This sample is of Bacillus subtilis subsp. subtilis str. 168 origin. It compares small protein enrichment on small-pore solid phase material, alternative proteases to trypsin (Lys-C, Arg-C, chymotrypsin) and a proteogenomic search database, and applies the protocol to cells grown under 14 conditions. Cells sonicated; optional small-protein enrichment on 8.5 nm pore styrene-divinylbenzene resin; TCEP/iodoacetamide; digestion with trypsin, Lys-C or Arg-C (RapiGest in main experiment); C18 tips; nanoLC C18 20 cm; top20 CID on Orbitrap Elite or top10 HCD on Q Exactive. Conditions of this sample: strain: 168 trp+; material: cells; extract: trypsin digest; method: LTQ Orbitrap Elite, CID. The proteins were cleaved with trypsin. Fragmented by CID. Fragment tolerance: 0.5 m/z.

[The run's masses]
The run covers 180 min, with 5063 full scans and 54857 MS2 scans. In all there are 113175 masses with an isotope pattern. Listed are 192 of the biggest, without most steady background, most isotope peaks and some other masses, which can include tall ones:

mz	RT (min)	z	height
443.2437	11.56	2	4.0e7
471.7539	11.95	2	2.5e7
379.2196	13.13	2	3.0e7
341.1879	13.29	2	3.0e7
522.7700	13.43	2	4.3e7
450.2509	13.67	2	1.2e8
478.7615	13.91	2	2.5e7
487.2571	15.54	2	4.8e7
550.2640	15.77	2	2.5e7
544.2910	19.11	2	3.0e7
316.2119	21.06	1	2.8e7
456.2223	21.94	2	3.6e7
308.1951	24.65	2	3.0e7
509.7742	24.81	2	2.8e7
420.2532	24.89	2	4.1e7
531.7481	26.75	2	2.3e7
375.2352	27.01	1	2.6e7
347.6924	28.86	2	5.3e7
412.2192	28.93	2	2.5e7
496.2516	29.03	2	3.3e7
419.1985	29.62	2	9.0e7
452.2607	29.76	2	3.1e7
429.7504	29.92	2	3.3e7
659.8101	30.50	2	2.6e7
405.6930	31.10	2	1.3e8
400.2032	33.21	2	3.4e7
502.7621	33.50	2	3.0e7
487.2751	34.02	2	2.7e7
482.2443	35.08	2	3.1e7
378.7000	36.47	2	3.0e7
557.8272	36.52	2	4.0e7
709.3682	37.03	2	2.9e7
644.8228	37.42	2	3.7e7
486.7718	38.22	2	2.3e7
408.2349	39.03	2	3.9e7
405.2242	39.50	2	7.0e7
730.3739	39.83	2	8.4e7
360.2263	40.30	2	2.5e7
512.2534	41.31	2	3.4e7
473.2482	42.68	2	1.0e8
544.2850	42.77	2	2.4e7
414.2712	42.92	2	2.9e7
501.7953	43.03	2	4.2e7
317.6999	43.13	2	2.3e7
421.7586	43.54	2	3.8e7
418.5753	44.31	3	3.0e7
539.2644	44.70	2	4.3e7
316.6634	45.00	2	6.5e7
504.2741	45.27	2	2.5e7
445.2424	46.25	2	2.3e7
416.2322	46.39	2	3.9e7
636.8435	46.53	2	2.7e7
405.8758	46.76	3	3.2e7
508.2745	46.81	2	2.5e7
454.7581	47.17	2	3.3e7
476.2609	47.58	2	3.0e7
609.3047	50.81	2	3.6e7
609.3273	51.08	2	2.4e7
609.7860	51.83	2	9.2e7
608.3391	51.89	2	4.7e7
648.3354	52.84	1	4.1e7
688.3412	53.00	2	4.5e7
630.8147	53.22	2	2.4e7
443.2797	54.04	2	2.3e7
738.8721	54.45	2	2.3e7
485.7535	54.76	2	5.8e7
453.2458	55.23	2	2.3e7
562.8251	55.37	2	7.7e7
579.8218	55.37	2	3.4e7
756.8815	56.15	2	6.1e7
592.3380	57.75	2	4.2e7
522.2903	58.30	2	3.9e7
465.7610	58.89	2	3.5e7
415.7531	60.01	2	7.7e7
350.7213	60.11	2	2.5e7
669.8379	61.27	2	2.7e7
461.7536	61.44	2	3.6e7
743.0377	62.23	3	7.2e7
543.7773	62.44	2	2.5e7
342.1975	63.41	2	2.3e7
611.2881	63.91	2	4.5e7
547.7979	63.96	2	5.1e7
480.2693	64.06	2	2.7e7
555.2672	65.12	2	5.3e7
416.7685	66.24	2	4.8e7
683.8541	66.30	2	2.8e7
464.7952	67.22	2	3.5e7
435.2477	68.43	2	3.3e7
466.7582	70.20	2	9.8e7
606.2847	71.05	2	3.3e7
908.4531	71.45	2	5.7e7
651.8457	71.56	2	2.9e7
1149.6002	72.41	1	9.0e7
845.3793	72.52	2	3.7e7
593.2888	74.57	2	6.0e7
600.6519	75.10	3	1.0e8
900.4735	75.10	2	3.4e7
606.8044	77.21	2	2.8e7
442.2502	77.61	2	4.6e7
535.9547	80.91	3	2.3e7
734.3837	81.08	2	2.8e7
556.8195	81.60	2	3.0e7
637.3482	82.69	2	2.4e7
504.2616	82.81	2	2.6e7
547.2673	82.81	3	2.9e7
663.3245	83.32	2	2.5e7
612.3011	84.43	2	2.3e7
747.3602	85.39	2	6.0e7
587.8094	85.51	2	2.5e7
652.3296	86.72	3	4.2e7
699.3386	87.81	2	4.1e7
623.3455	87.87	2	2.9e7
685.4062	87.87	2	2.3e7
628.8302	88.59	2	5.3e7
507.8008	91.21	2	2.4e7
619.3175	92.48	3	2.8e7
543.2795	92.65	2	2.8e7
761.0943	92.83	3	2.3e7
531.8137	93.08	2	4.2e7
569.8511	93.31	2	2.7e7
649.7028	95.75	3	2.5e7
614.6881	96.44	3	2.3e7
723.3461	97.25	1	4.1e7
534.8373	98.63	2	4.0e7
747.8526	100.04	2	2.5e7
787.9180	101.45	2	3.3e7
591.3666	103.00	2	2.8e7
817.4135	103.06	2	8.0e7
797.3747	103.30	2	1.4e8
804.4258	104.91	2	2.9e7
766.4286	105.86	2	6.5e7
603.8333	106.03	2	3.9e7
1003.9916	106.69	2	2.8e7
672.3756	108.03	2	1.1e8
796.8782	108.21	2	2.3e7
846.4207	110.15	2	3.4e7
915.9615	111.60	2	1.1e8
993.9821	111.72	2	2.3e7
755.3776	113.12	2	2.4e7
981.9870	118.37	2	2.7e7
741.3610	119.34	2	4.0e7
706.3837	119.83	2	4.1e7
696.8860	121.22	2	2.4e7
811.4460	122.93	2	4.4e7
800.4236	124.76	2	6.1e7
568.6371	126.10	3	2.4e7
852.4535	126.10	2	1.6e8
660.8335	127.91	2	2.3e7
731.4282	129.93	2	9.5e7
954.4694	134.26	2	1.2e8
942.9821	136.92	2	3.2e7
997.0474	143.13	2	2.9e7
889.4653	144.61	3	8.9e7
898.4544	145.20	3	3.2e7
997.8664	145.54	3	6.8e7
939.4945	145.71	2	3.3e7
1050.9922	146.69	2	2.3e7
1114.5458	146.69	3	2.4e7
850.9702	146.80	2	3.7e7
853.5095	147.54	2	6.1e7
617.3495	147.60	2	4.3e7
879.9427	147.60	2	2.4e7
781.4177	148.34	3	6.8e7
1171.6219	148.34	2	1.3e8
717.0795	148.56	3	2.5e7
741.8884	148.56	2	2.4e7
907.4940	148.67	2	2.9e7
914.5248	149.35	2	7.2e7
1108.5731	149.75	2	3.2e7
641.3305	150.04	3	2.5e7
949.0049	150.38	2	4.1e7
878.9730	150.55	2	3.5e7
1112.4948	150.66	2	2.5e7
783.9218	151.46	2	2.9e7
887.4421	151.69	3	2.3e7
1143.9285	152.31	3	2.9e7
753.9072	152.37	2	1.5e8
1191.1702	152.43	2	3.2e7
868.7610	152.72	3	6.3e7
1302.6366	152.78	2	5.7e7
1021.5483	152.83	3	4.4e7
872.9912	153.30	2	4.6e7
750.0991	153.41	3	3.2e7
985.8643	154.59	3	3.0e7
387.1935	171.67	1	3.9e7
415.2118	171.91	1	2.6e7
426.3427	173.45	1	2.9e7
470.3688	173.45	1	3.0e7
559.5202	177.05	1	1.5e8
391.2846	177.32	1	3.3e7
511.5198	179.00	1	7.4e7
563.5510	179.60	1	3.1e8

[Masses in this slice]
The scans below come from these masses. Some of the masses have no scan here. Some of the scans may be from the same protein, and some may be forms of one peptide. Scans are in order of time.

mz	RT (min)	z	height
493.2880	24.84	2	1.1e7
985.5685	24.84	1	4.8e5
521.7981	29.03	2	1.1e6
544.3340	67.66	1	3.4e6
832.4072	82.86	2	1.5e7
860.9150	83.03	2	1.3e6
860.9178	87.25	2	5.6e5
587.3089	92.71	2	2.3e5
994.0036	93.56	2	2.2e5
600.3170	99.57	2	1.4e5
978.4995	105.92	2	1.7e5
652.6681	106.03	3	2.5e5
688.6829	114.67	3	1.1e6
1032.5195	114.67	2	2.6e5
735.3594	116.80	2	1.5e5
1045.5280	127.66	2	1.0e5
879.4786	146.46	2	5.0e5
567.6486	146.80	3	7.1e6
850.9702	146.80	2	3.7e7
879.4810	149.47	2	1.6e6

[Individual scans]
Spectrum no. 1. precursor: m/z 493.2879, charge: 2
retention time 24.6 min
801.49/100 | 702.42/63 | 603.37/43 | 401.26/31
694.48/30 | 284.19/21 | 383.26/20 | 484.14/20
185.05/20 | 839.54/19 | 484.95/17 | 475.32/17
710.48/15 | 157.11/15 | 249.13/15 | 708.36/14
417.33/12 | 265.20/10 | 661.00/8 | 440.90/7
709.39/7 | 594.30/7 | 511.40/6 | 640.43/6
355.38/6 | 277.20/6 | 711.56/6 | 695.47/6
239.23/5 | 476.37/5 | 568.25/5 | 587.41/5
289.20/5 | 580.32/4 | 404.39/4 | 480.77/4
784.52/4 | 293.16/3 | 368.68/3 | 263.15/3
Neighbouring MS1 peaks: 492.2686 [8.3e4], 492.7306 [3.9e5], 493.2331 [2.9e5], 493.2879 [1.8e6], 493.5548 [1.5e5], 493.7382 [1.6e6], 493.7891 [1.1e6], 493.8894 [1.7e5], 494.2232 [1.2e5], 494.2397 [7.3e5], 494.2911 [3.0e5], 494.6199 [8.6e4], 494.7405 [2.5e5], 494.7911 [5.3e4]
Peptide: AIVVQEAQK (confidence 99%)
Protein: Pyruvate dehydrogenase E1 component subunit beta (pdhB, P21882)
Fragment ions:
  157.11 a2
  185.05 b2
  284.19 b3
  355.38 a4
  383.26 b4
  401.26 y7 2+
  475.32 y4
  476.37 y4 isotope
  484.14 p-H2O 2+
  511.40 b5
  603.37 y5
  640.43 b6
  694.48 b7-NH3
  695.47 b7-NH3 isotope
  702.42 y6
  784.52 y7-NH3
  801.49 y7
  839.54 b8

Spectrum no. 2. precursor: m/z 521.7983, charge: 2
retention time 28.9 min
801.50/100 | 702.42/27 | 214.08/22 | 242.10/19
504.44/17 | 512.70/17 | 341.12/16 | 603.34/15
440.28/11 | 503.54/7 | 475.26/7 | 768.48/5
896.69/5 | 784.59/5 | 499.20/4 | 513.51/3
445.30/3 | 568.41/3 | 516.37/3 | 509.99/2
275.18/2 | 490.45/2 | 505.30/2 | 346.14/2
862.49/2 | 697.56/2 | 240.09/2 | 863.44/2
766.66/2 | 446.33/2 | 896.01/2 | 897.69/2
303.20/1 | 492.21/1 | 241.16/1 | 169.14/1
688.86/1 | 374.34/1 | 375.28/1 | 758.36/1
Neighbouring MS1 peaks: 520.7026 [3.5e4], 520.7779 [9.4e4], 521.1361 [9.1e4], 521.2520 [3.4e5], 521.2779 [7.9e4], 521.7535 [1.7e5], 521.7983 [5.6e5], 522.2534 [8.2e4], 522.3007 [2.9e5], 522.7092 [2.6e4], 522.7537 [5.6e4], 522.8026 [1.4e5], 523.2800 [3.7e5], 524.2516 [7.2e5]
Relative to scan 1, the neutral mass is about 57.02 Da heavier. Recurring here: that scan's y4, y5, y6 and y7. Moved by the same mass: that scan's b2 to 242.10, b3 to 341.12, b4 to 440.28, b5 to 568.41.
Peptide: [+57.0215]-AIVVQEAQK (confidence 70%)
Protein: Pyruvate dehydrogenase E1 component subunit beta (pdhB, P21882), if the peptide is right
Fragment ions:
  214.08 a2
  242.10 b2
  275.18 y2
  341.12 b3
  440.28 b4
  475.26 y4
  512.70 p-H2O 2+
  568.41 b5
  603.34 y5
  702.42 y6
  768.48 b7
  801.50 y7

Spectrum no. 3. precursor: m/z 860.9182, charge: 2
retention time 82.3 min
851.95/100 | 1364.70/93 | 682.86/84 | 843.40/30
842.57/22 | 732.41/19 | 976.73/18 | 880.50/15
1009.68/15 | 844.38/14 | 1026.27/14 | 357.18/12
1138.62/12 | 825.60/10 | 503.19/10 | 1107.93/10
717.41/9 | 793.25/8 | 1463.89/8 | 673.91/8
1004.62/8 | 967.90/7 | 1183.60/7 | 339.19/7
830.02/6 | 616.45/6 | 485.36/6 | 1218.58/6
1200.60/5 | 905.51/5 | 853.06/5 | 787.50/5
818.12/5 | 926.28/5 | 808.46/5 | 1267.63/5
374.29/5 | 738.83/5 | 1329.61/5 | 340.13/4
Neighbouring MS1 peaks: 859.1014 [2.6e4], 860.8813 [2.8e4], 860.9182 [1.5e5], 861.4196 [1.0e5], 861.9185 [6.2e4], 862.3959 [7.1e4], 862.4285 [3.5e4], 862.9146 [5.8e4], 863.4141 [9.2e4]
Peptide: QEVPEEEYTIELGK[+57.0215] (confidence 30%); QEVPEEEYTIE[+57.0215]LGK (confidence 20%)
The fragments leave the site open.
Protein: Pyruvate dehydrogenase E1 component subunit beta (pdhB, P21882), if the peptide is right
Fragment ions for the first candidate:
  339.19 b3-H2O
  357.18 b3
  374.29 y3
  485.36 y4-H2O
  503.19 y4
  616.45 y5
  673.91 y11-H2O 2+
  682.86 y11 2+
  717.41 y6
  732.41 y12 2+
  851.95 p-H2O 2+
  880.50 y7
  1004.62 b8
  1009.68 y8
  1138.62 y9
  1200.60 b10-H2O
  1218.58 b10
  1267.63 y10
  1329.61 b11-H2O
  1364.70 y11
  1463.89 y12

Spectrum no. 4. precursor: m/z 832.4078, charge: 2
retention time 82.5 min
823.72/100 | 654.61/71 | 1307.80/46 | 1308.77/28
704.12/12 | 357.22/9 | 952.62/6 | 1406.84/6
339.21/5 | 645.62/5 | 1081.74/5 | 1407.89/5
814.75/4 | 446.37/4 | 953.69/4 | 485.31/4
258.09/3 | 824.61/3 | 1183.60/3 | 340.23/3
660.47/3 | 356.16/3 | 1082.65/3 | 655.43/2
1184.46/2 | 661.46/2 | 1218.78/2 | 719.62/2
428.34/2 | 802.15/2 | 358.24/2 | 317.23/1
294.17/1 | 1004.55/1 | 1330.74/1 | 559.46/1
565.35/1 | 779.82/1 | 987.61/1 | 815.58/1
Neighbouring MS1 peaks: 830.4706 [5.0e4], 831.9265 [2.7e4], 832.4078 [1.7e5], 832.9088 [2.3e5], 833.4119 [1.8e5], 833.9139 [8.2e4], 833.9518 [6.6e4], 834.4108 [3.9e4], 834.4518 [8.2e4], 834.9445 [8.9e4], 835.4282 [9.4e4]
Peptide: QEVPEEEYTIELGK (confidence 99%)
Protein: Pyruvate dehydrogenase E1 component subunit beta (pdhB, P21882)
Fragment ions:
  258.09 b2
  339.21 b3-H2O
  357.22 b3
  358.24 b3 isotope
  446.37 y4
  559.46 y5
  565.35 b5-H2O
  645.62 y11-H2O 2+
  654.61 y11 2+
  660.47 y6
  704.12 y12 2+
  952.62 y8
  953.69 y8 isotope
  1004.55 b8
  1081.74 y9
  1082.65 y9 isotope
  1307.80 y11
  1308.77 y11 isotope
  1406.84 y12
  1407.89 y12 isotope

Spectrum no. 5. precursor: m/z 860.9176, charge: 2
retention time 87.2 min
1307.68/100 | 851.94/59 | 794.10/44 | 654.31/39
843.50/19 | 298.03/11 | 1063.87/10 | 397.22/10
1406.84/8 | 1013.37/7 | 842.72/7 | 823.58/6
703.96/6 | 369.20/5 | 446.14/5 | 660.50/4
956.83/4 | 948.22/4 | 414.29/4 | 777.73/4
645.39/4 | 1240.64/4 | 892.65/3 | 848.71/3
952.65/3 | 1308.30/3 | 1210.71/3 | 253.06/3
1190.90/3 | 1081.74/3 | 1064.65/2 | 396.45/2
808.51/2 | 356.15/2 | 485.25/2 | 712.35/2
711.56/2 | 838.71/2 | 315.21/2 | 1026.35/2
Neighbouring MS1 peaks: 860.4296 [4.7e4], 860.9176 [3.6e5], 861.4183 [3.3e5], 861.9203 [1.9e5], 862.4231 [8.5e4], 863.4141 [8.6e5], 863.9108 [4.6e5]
Peptide: [+57.0215]-QEVPEEEYTIELGK (confidence 45%); QE[+57.0215]VPEEEYTIELGK (confidence 20%)
The fragments leave the site open.
Protein: Pyruvate dehydrogenase E1 component subunit beta (pdhB, P21882), if the peptide is right
Fragment ions for the first candidate:
  298.03 b2-NH3
  315.21 b2
  397.22 b3-NH3
  414.29 b3
  645.39 y11-H2O 2+
  654.31 y11 2+
  660.50 y6
  703.96 y12 2+
  823.58 y7
  851.94 p-H2O 2+
  952.65 y8
  1081.74 y9
  1210.71 y10
  1307.68 y11
  1406.84 y12

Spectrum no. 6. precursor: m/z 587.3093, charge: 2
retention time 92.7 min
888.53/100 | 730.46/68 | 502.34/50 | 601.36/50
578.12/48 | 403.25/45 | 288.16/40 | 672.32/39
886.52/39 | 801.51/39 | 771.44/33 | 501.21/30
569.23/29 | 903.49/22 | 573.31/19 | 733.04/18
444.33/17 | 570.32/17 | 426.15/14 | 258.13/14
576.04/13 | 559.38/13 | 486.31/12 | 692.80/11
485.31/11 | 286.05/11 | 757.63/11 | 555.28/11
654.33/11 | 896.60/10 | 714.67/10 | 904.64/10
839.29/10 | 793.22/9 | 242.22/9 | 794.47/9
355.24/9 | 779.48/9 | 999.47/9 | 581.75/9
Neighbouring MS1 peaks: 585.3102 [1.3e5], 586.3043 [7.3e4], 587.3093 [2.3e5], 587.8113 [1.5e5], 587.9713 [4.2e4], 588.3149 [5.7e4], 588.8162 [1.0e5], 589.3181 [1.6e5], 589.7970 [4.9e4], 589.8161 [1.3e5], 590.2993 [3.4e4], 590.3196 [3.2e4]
Peptide: DGISAEVVDLR (confidence 99%)
Protein: Pyruvate dehydrogenase E1 component subunit beta (pdhB, P21882)
Fragment ions:
  258.13 a3
  286.05 b3
  288.16 y2
  355.24 b4-H2O
  403.25 y3
  426.15 b5-H2O
  444.33 b5
  485.31 y4-NH3
  501.21 y9 2+
  502.34 y4
  555.28 b6-H2O
  573.31 b6
  578.12 p-H2O 2+
  601.36 y5
  654.33 b7-H2O
  672.32 b7
  730.46 y6
  771.44 b8
  801.51 y7
  886.52 b9
  888.53 y8
  999.47 b10

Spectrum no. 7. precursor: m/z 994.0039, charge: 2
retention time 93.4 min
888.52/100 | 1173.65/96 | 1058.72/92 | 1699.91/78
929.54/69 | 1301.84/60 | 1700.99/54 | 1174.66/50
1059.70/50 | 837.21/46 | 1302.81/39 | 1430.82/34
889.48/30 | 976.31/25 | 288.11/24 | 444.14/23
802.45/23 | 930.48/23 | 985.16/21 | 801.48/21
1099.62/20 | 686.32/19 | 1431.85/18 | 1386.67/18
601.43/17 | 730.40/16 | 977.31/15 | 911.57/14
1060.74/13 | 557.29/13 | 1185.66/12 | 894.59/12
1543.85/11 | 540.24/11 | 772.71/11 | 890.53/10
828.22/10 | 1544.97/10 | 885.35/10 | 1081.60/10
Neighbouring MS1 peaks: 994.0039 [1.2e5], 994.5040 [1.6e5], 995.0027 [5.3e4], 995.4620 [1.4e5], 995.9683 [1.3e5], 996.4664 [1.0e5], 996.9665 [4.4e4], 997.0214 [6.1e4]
Relative to scan 6, the neutral mass is about 813.39 Da heavier. Recurring here: scan 6's y2, y5, y6, y7 and y8. Shifted by that mass: scan 6's b3 to 1099.62 (b10 here), b6 to 1386.67 (b13 here), b9 to 1699.91 (b16 here).
Peptide: [+57.0215]-AADELEKDGISAEVVDLR (confidence 70%)
Protein: Pyruvate dehydrogenase E1 component subunit beta (pdhB, P21882), if the peptide is right
Fragment ions:
  288.11 y2
  444.14 b4
  540.24 b5-NH3
  557.29 b5
  601.43 y5
  686.32 b6
  730.40 y6
  772.71 y14 2+
  801.48 y7
  828.22 y15-H2O 2+
  837.21 y15 2+
  888.52 y8
  889.48 y8 isotope
  894.59 y16 2+
  911.57 b8-H2O
  929.54 b8
  930.48 b8 isotope
  985.16 p-H2O 2+
  1058.72 y10
  1059.70 y10 isotope
  1081.60 b10-H2O
  1099.62 b10
  1173.65 y11
  1174.66 y11 isotope
  1301.84 y12
  1302.81 y12 isotope
  1386.67 b13
  1430.82 y13
  1431.85 y13 isotope
  1543.85 y14
  1544.97 y14 isotope
  1699.91 b16
  1700.99 b16 isotope

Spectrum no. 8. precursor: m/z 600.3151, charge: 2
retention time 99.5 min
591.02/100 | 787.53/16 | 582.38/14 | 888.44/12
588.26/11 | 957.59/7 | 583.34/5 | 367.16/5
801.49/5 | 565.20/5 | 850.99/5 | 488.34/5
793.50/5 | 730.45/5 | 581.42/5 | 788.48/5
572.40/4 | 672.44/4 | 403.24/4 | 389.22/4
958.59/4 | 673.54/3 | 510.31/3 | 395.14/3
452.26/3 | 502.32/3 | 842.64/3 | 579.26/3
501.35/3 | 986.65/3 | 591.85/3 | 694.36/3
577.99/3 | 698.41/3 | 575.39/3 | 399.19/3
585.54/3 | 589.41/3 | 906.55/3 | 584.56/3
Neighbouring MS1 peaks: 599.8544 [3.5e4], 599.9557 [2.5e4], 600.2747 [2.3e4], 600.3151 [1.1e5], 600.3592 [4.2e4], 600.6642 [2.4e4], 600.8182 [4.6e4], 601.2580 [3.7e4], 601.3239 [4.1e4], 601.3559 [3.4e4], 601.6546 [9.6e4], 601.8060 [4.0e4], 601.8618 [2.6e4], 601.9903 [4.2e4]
Compared with scan 6, the neutral mass is about 26.01 Da heavier. Shared peaks include that scan's y3, y4, y6, y7 and y8. Moved by the same mass: scan 6's b7 to 698.41.
Peptide: [+26.0157]-DGISAEVVDLR (confidence 80%)
Protein: Pyruvate dehydrogenase E1 component subunit beta (pdhB, P21882), if the peptide is right
Fragment ions:
  399.19 b4
  403.24 y3
  452.26 b5-H2O
  502.32 y4
  581.42 b6-H2O
  591.02 p-H2O 2+
  698.41 b7
  730.45 y6
  801.49 y7
  888.44 y8

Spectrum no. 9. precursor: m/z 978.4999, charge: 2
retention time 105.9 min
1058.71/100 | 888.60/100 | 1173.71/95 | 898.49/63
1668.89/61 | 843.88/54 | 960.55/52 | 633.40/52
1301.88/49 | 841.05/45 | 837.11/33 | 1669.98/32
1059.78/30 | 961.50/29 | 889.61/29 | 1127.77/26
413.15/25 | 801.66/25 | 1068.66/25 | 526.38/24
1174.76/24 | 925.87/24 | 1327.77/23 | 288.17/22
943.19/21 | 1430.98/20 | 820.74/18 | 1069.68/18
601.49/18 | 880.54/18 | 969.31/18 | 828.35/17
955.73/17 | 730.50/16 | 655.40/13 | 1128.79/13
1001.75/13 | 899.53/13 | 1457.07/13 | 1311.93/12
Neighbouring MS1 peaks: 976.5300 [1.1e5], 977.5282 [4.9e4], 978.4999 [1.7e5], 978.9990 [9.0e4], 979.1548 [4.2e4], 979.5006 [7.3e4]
Against scan 6, the neutral mass is about 782.38 Da heavier. Shared peaks include scan 6's y2, y5, y6, y7 and y8. Shifted by that mass: that scan's b3 to 1068.66 (b10 here), b9 to 1668.89 (b16 here).
Peptide: [+26.0157]-AADELEKDGISAEVVDLR (confidence 80%)
Protein: Pyruvate dehydrogenase E1 component subunit beta (pdhB, P21882), if the peptide is right
Fragment ions:
  288.17 y2
  413.15 b4
  526.38 b5
  601.49 y5
  655.40 b6
  730.50 y6
  801.66 y7
  837.11 y15 2+
  880.54 b8-H2O
  888.60 y8
  889.61 y8 isotope
  898.49 b8
  899.53 b8 isotope
  955.73 b9
  1001.75 y9
  1058.71 y10
  1059.78 y10 isotope
  1068.66 b10
  1069.68 b10 isotope
  1173.71 y11
  1174.76 y11 isotope
  1301.88 y12
  1327.77 a13
  1430.98 y13
  1668.89 b16
  1669.98 b16 isotope

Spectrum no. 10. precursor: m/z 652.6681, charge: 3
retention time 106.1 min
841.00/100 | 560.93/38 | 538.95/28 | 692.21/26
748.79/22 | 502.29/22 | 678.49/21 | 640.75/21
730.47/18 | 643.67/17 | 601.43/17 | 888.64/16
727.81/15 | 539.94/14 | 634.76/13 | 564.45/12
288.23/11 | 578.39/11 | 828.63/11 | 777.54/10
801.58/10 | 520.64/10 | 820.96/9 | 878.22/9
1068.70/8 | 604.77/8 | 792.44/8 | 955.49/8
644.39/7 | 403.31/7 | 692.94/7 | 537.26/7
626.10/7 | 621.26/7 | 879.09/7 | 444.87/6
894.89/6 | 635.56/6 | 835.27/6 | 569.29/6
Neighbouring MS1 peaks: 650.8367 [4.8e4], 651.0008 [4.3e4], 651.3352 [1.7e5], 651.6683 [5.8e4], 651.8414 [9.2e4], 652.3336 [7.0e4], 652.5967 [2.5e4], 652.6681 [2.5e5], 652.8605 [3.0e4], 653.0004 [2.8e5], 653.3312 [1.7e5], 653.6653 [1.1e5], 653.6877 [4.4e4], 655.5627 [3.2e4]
Compared with scan 6, this peptide measures about 782.38 Da heavier. Recurring here: that scan's y2, y3, y4, y5, y6, y7 and y8. Shifted by that mass: scan 6's b3 to 1068.70 (b10 here).
Peptide: [+26.0157]-AADELEKDGISAEVVDLR (confidence 55%)
Protein: Pyruvate dehydrogenase E1 component subunit beta (pdhB, P21882), if the peptide is right
Fragment ions:
  288.23 y2
  403.31 y3
  444.87 y8 2+
  502.29 y4
  569.29 b11-H2O 2+
  578.39 b11 2+ or y11-H2O 2+
  601.43 y5
  604.77 b12-H2O 2+
  678.49 b13 2+
  727.81 b14 2+
  730.47 y6
  777.54 b15 2+
  801.58 y7
  835.27 b16 2+
  888.64 y8
  894.89 y16 2+
  955.49 b9
  1068.70 b10

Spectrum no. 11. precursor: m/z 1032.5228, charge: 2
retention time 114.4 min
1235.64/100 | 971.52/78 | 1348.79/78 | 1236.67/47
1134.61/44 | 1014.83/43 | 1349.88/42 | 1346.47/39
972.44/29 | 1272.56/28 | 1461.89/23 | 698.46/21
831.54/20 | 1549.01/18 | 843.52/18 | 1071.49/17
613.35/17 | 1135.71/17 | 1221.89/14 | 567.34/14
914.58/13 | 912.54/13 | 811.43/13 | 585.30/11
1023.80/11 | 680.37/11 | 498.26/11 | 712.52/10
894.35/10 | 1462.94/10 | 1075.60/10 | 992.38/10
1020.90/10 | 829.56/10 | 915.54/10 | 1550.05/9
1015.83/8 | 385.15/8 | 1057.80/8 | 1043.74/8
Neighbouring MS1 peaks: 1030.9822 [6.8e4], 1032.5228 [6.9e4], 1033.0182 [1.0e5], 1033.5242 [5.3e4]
Peptide: EGTDLSIITYGAMVHESLK (confidence 99%)
Protein: Pyruvate dehydrogenase E1 component subunit beta (pdhB, P21882)
Fragment ions:
  385.15 b4-H2O
  498.26 b5-H2O
  585.30 b6-H2O
  613.35 y5
  698.46 b7-H2O
  712.52 y6
  811.43 b8-H2O
  829.56 b8
  831.54 y15 2+
  843.52 y7
  912.54 b9-H2O
  914.58 y8
  915.54 y8 isotope
  971.52 y9
  972.44 y9 isotope
  1023.80 p-H2O 2+
  1075.60 b10-H2O
  1134.61 y10
  1135.71 y10 isotope
  1235.64 y11
  1236.67 y11 isotope
  1348.79 y12
  1349.88 y12 isotope
  1461.89 y13
  1462.94 y13 isotope
  1549.01 y14
  1550.05 y14 isotope

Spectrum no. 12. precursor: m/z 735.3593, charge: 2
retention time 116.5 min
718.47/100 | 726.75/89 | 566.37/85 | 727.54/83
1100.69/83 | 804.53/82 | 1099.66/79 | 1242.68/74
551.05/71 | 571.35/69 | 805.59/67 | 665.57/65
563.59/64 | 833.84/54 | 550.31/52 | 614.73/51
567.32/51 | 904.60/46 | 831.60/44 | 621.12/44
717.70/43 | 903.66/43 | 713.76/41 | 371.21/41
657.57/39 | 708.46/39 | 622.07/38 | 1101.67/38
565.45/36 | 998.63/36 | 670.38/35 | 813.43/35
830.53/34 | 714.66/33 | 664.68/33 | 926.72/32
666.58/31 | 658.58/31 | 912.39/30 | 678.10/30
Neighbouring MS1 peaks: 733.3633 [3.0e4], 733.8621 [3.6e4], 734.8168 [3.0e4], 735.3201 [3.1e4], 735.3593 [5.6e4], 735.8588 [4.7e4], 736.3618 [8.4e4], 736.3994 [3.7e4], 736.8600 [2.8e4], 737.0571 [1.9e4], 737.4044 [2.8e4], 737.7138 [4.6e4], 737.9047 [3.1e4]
Peptide: [+26.0157]-DNDPVVFLEHMK (confidence 70%)
Protein: Pyruvate dehydrogenase E1 component subunit beta (pdhB, P21882), if the peptide is right
Fragment ions:
  371.21 b3
  550.31 b5-NH3 or y9 2+
  657.57 y5
  726.75 p-H2O 2+
  804.53 y6
  813.43 b7
  903.66 y7
  1099.66 y9

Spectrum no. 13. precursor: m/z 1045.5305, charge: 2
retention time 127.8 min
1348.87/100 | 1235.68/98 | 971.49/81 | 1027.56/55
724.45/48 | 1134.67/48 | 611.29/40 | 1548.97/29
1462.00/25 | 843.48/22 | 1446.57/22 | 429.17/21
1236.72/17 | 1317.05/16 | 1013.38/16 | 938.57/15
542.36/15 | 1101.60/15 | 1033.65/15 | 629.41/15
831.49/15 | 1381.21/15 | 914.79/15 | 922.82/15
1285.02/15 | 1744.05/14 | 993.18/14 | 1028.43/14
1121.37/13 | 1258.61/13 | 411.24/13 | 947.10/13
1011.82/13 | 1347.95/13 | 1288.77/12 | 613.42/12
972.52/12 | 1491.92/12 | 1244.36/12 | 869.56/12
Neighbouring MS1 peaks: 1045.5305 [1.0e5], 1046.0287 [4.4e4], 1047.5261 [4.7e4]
Compared with scan 11, the neutral mass is about 26.02 Da heavier. Recurring here: scan 11's y8, y9, y10, y11, y12, y13, y14 and y15 2+.
Peptide: [+26.0157]-EGTDLSIITYGAMVHESLK (confidence 85%)
Protein: Pyruvate dehydrogenase E1 component subunit beta (pdhB, P21882)
Fragment ions:
  411.24 b4-H2O
  429.17 b4
  542.36 b5
  611.29 b6-H2O
  613.42 y5
  629.41 b6
  724.45 b7-H2O
  831.49 y15 2+
  843.48 y7
  914.79 y8
  938.57 b9-H2O
  971.49 y9
  972.52 y9 isotope
  1101.60 b10-H2O
  1134.67 y10
  1235.68 y11
  1236.72 y11 isotope
  1348.87 y12
  1462.00 y13
  1548.97 y14
  1744.05 b16

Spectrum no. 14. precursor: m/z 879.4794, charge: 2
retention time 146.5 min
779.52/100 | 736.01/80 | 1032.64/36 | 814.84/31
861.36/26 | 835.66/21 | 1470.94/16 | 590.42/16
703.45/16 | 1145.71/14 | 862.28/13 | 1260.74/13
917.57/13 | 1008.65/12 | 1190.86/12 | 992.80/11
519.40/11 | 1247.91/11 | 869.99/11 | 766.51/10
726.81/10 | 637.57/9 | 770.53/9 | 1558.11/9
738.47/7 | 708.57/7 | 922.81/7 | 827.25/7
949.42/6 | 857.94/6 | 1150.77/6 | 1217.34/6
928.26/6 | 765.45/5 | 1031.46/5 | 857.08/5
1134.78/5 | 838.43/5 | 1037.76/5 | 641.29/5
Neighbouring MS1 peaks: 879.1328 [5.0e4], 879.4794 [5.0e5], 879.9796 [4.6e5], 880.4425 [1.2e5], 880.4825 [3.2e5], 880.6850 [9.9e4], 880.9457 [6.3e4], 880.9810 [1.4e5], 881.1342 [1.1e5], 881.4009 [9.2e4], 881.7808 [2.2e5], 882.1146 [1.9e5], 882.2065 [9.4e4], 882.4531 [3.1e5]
Peptide: TVSPLDIDTIIASVE[+57.0215]K (confidence 65%)
Protein: Pyruvate dehydrogenase E1 component subunit beta (pdhB, P21882), if the peptide is right
Fragment ions:
  519.40 y4
  590.42 y5
  703.45 y6
  708.57 b7-H2O
  736.01 y13 2+
  770.53 y14-H2O 2+
  779.52 y14 2+
  917.57 y8
  1032.64 y9
  1037.76 b10-H2O
  1145.71 y10
  1150.77 b11-H2O
  1260.74 y11
  1470.94 y13
  1558.11 y14

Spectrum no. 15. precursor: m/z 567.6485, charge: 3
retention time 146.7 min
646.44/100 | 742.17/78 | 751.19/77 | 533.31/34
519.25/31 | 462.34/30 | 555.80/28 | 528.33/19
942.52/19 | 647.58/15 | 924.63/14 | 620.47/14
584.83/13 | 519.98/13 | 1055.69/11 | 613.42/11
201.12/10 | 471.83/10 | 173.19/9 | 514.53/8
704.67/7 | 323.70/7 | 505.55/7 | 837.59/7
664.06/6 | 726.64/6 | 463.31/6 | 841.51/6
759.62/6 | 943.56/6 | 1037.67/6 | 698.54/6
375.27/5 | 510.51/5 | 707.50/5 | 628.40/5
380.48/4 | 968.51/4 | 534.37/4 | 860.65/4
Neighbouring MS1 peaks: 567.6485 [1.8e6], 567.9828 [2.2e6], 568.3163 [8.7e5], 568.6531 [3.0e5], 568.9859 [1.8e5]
Peptide: TVSPLDIDTIIASVEK (confidence 99%)
Protein: Pyruvate dehydrogenase E1 component subunit beta (pdhB, P21882)
Fragment ions:
  173.19 a2
  201.12 b2
  323.70 y6 2+
  375.27 y3
  380.48 y7 2+
  462.34 y4
  463.31 y4 isotope
  471.83 b9 2+
  519.25 b10-H2O 2+
  528.33 b10 2+
  533.31 y5
  534.37 y5 isotope
  584.83 b11 2+
  613.42 b6
  620.47 b12 2+
  628.40 y6-H2O
  646.44 y6
  647.58 y6 isotope
  664.06 b13 2+
  704.67 b14-H2O 2+
  707.50 y13 2+
  726.64 b7
  742.17 y14-H2O 2+
  751.19 y14 2+
  759.62 y7
  841.51 b8
  860.65 y8
  942.52 b9
  943.56 b9 isotope
  1037.67 b10-H2O
  1055.69 b10

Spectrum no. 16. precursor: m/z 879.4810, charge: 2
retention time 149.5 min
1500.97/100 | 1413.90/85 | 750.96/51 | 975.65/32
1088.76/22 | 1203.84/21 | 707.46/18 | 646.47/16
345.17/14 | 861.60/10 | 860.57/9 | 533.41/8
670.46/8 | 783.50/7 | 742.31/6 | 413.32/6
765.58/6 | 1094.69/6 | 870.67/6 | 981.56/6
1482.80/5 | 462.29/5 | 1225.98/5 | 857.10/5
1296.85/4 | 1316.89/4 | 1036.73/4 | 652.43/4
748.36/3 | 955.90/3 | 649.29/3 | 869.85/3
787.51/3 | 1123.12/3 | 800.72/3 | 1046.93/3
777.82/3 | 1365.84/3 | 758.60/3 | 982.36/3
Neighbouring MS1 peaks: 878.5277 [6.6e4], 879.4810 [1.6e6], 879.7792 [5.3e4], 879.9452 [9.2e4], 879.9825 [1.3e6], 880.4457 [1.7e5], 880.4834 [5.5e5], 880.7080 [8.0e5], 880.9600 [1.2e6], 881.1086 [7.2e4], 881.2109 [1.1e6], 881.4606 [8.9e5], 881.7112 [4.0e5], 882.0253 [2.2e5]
Against scan 15, the neutral mass is about 57.02 Da heavier. Shared peaks include that scan's y4, y5, y6, y8, y13 2+ and y14 2+. Shifted by that mass: that scan's b6 to 670.46, b7 to 783.50.
Peptide: [+57.0215]-TVSPLDIDTIIASVEK (confidence 60%)
Protein: Pyruvate dehydrogenase E1 component subunit beta (pdhB, P21882), if the peptide is right
Fragment ions:
  345.17 b3
  462.29 y4
  533.41 y5
  646.47 y6
  652.43 b6-H2O
  670.46 b6
  707.46 y13 2+
  750.96 y14 2+
  765.58 b7-H2O
  783.50 b7
  800.72 y15 2+
  860.57 y8
  975.65 y9
  981.56 b9-H2O
  982.36 b9-H2O isotope
  1088.76 y10
  1094.69 b10-H2O
  1203.84 y11
  1225.98 b11
  1296.85 b12
  1316.89 y12
  1365.84 b13-H2O
  1413.90 y13
  1500.97 y14

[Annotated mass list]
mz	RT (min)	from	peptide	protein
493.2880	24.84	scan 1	AIVVQEAQK	pdhB
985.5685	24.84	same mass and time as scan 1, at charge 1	AIVVQEAQK	pdhB
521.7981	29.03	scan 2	[+57.0215]-AIVVQEAQK (uncertain)	pdhB, if the peptide is right
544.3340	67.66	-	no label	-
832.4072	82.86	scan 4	QEVPEEEYTIELGK	pdhB
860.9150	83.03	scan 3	QEVPEEEYTIELGK[+57.0215] (only a guess)	pdhB, if the peptide is right
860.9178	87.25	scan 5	[+57.0215]-QEVPEEEYTIELGK (only a guess)	pdhB, if the peptide is right
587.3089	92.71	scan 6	DGISAEVVDLR	pdhB
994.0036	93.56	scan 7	[+57.0215]-AADELEKDGISAEVVDLR (uncertain)	pdhB, if the peptide is right
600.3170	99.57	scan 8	[+26.0157]-DGISAEVVDLR (uncertain)	pdhB, if the peptide is right
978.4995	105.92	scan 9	[+26.0157]-AADELEKDGISAEVVDLR (uncertain)	pdhB, if the peptide is right
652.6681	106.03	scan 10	[+26.0157]-AADELEKDGISAEVVDLR (uncertain)	pdhB, if the peptide is right
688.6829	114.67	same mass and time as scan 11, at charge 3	EGTDLSIITYGAMVHESLK	pdhB
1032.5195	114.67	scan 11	EGTDLSIITYGAMVHESLK	pdhB
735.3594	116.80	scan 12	[+26.0157]-DNDPVVFLEHMK (uncertain)	pdhB, if the peptide is right
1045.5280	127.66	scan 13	[+26.0157]-EGTDLSIITYGAMVHESLK	pdhB
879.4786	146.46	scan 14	TVSPLDIDTIIASVE[+57.0215]K (uncertain)	pdhB, if the peptide is right
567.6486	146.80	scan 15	TVSPLDIDTIIASVEK	pdhB
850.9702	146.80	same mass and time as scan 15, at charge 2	TVSPLDIDTIIASVEK	pdhB
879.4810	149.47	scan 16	[+57.0215]-TVSPLDIDTIIASVEK (uncertain)	pdhB, if the peptide is right

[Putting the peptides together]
- Scans 1, 4, 6, 11, 13 and 15: 5 peptides of Pyruvate dehydrogenase E1 component subunit beta (pdhB, P21882). These scans cover residues 182-195, 201-219, 227-253 and 257-265 of its 325 residues. Scans 2, 3, 5, 7, 8, 9, 10, 12, 14 and 16 may belong here too.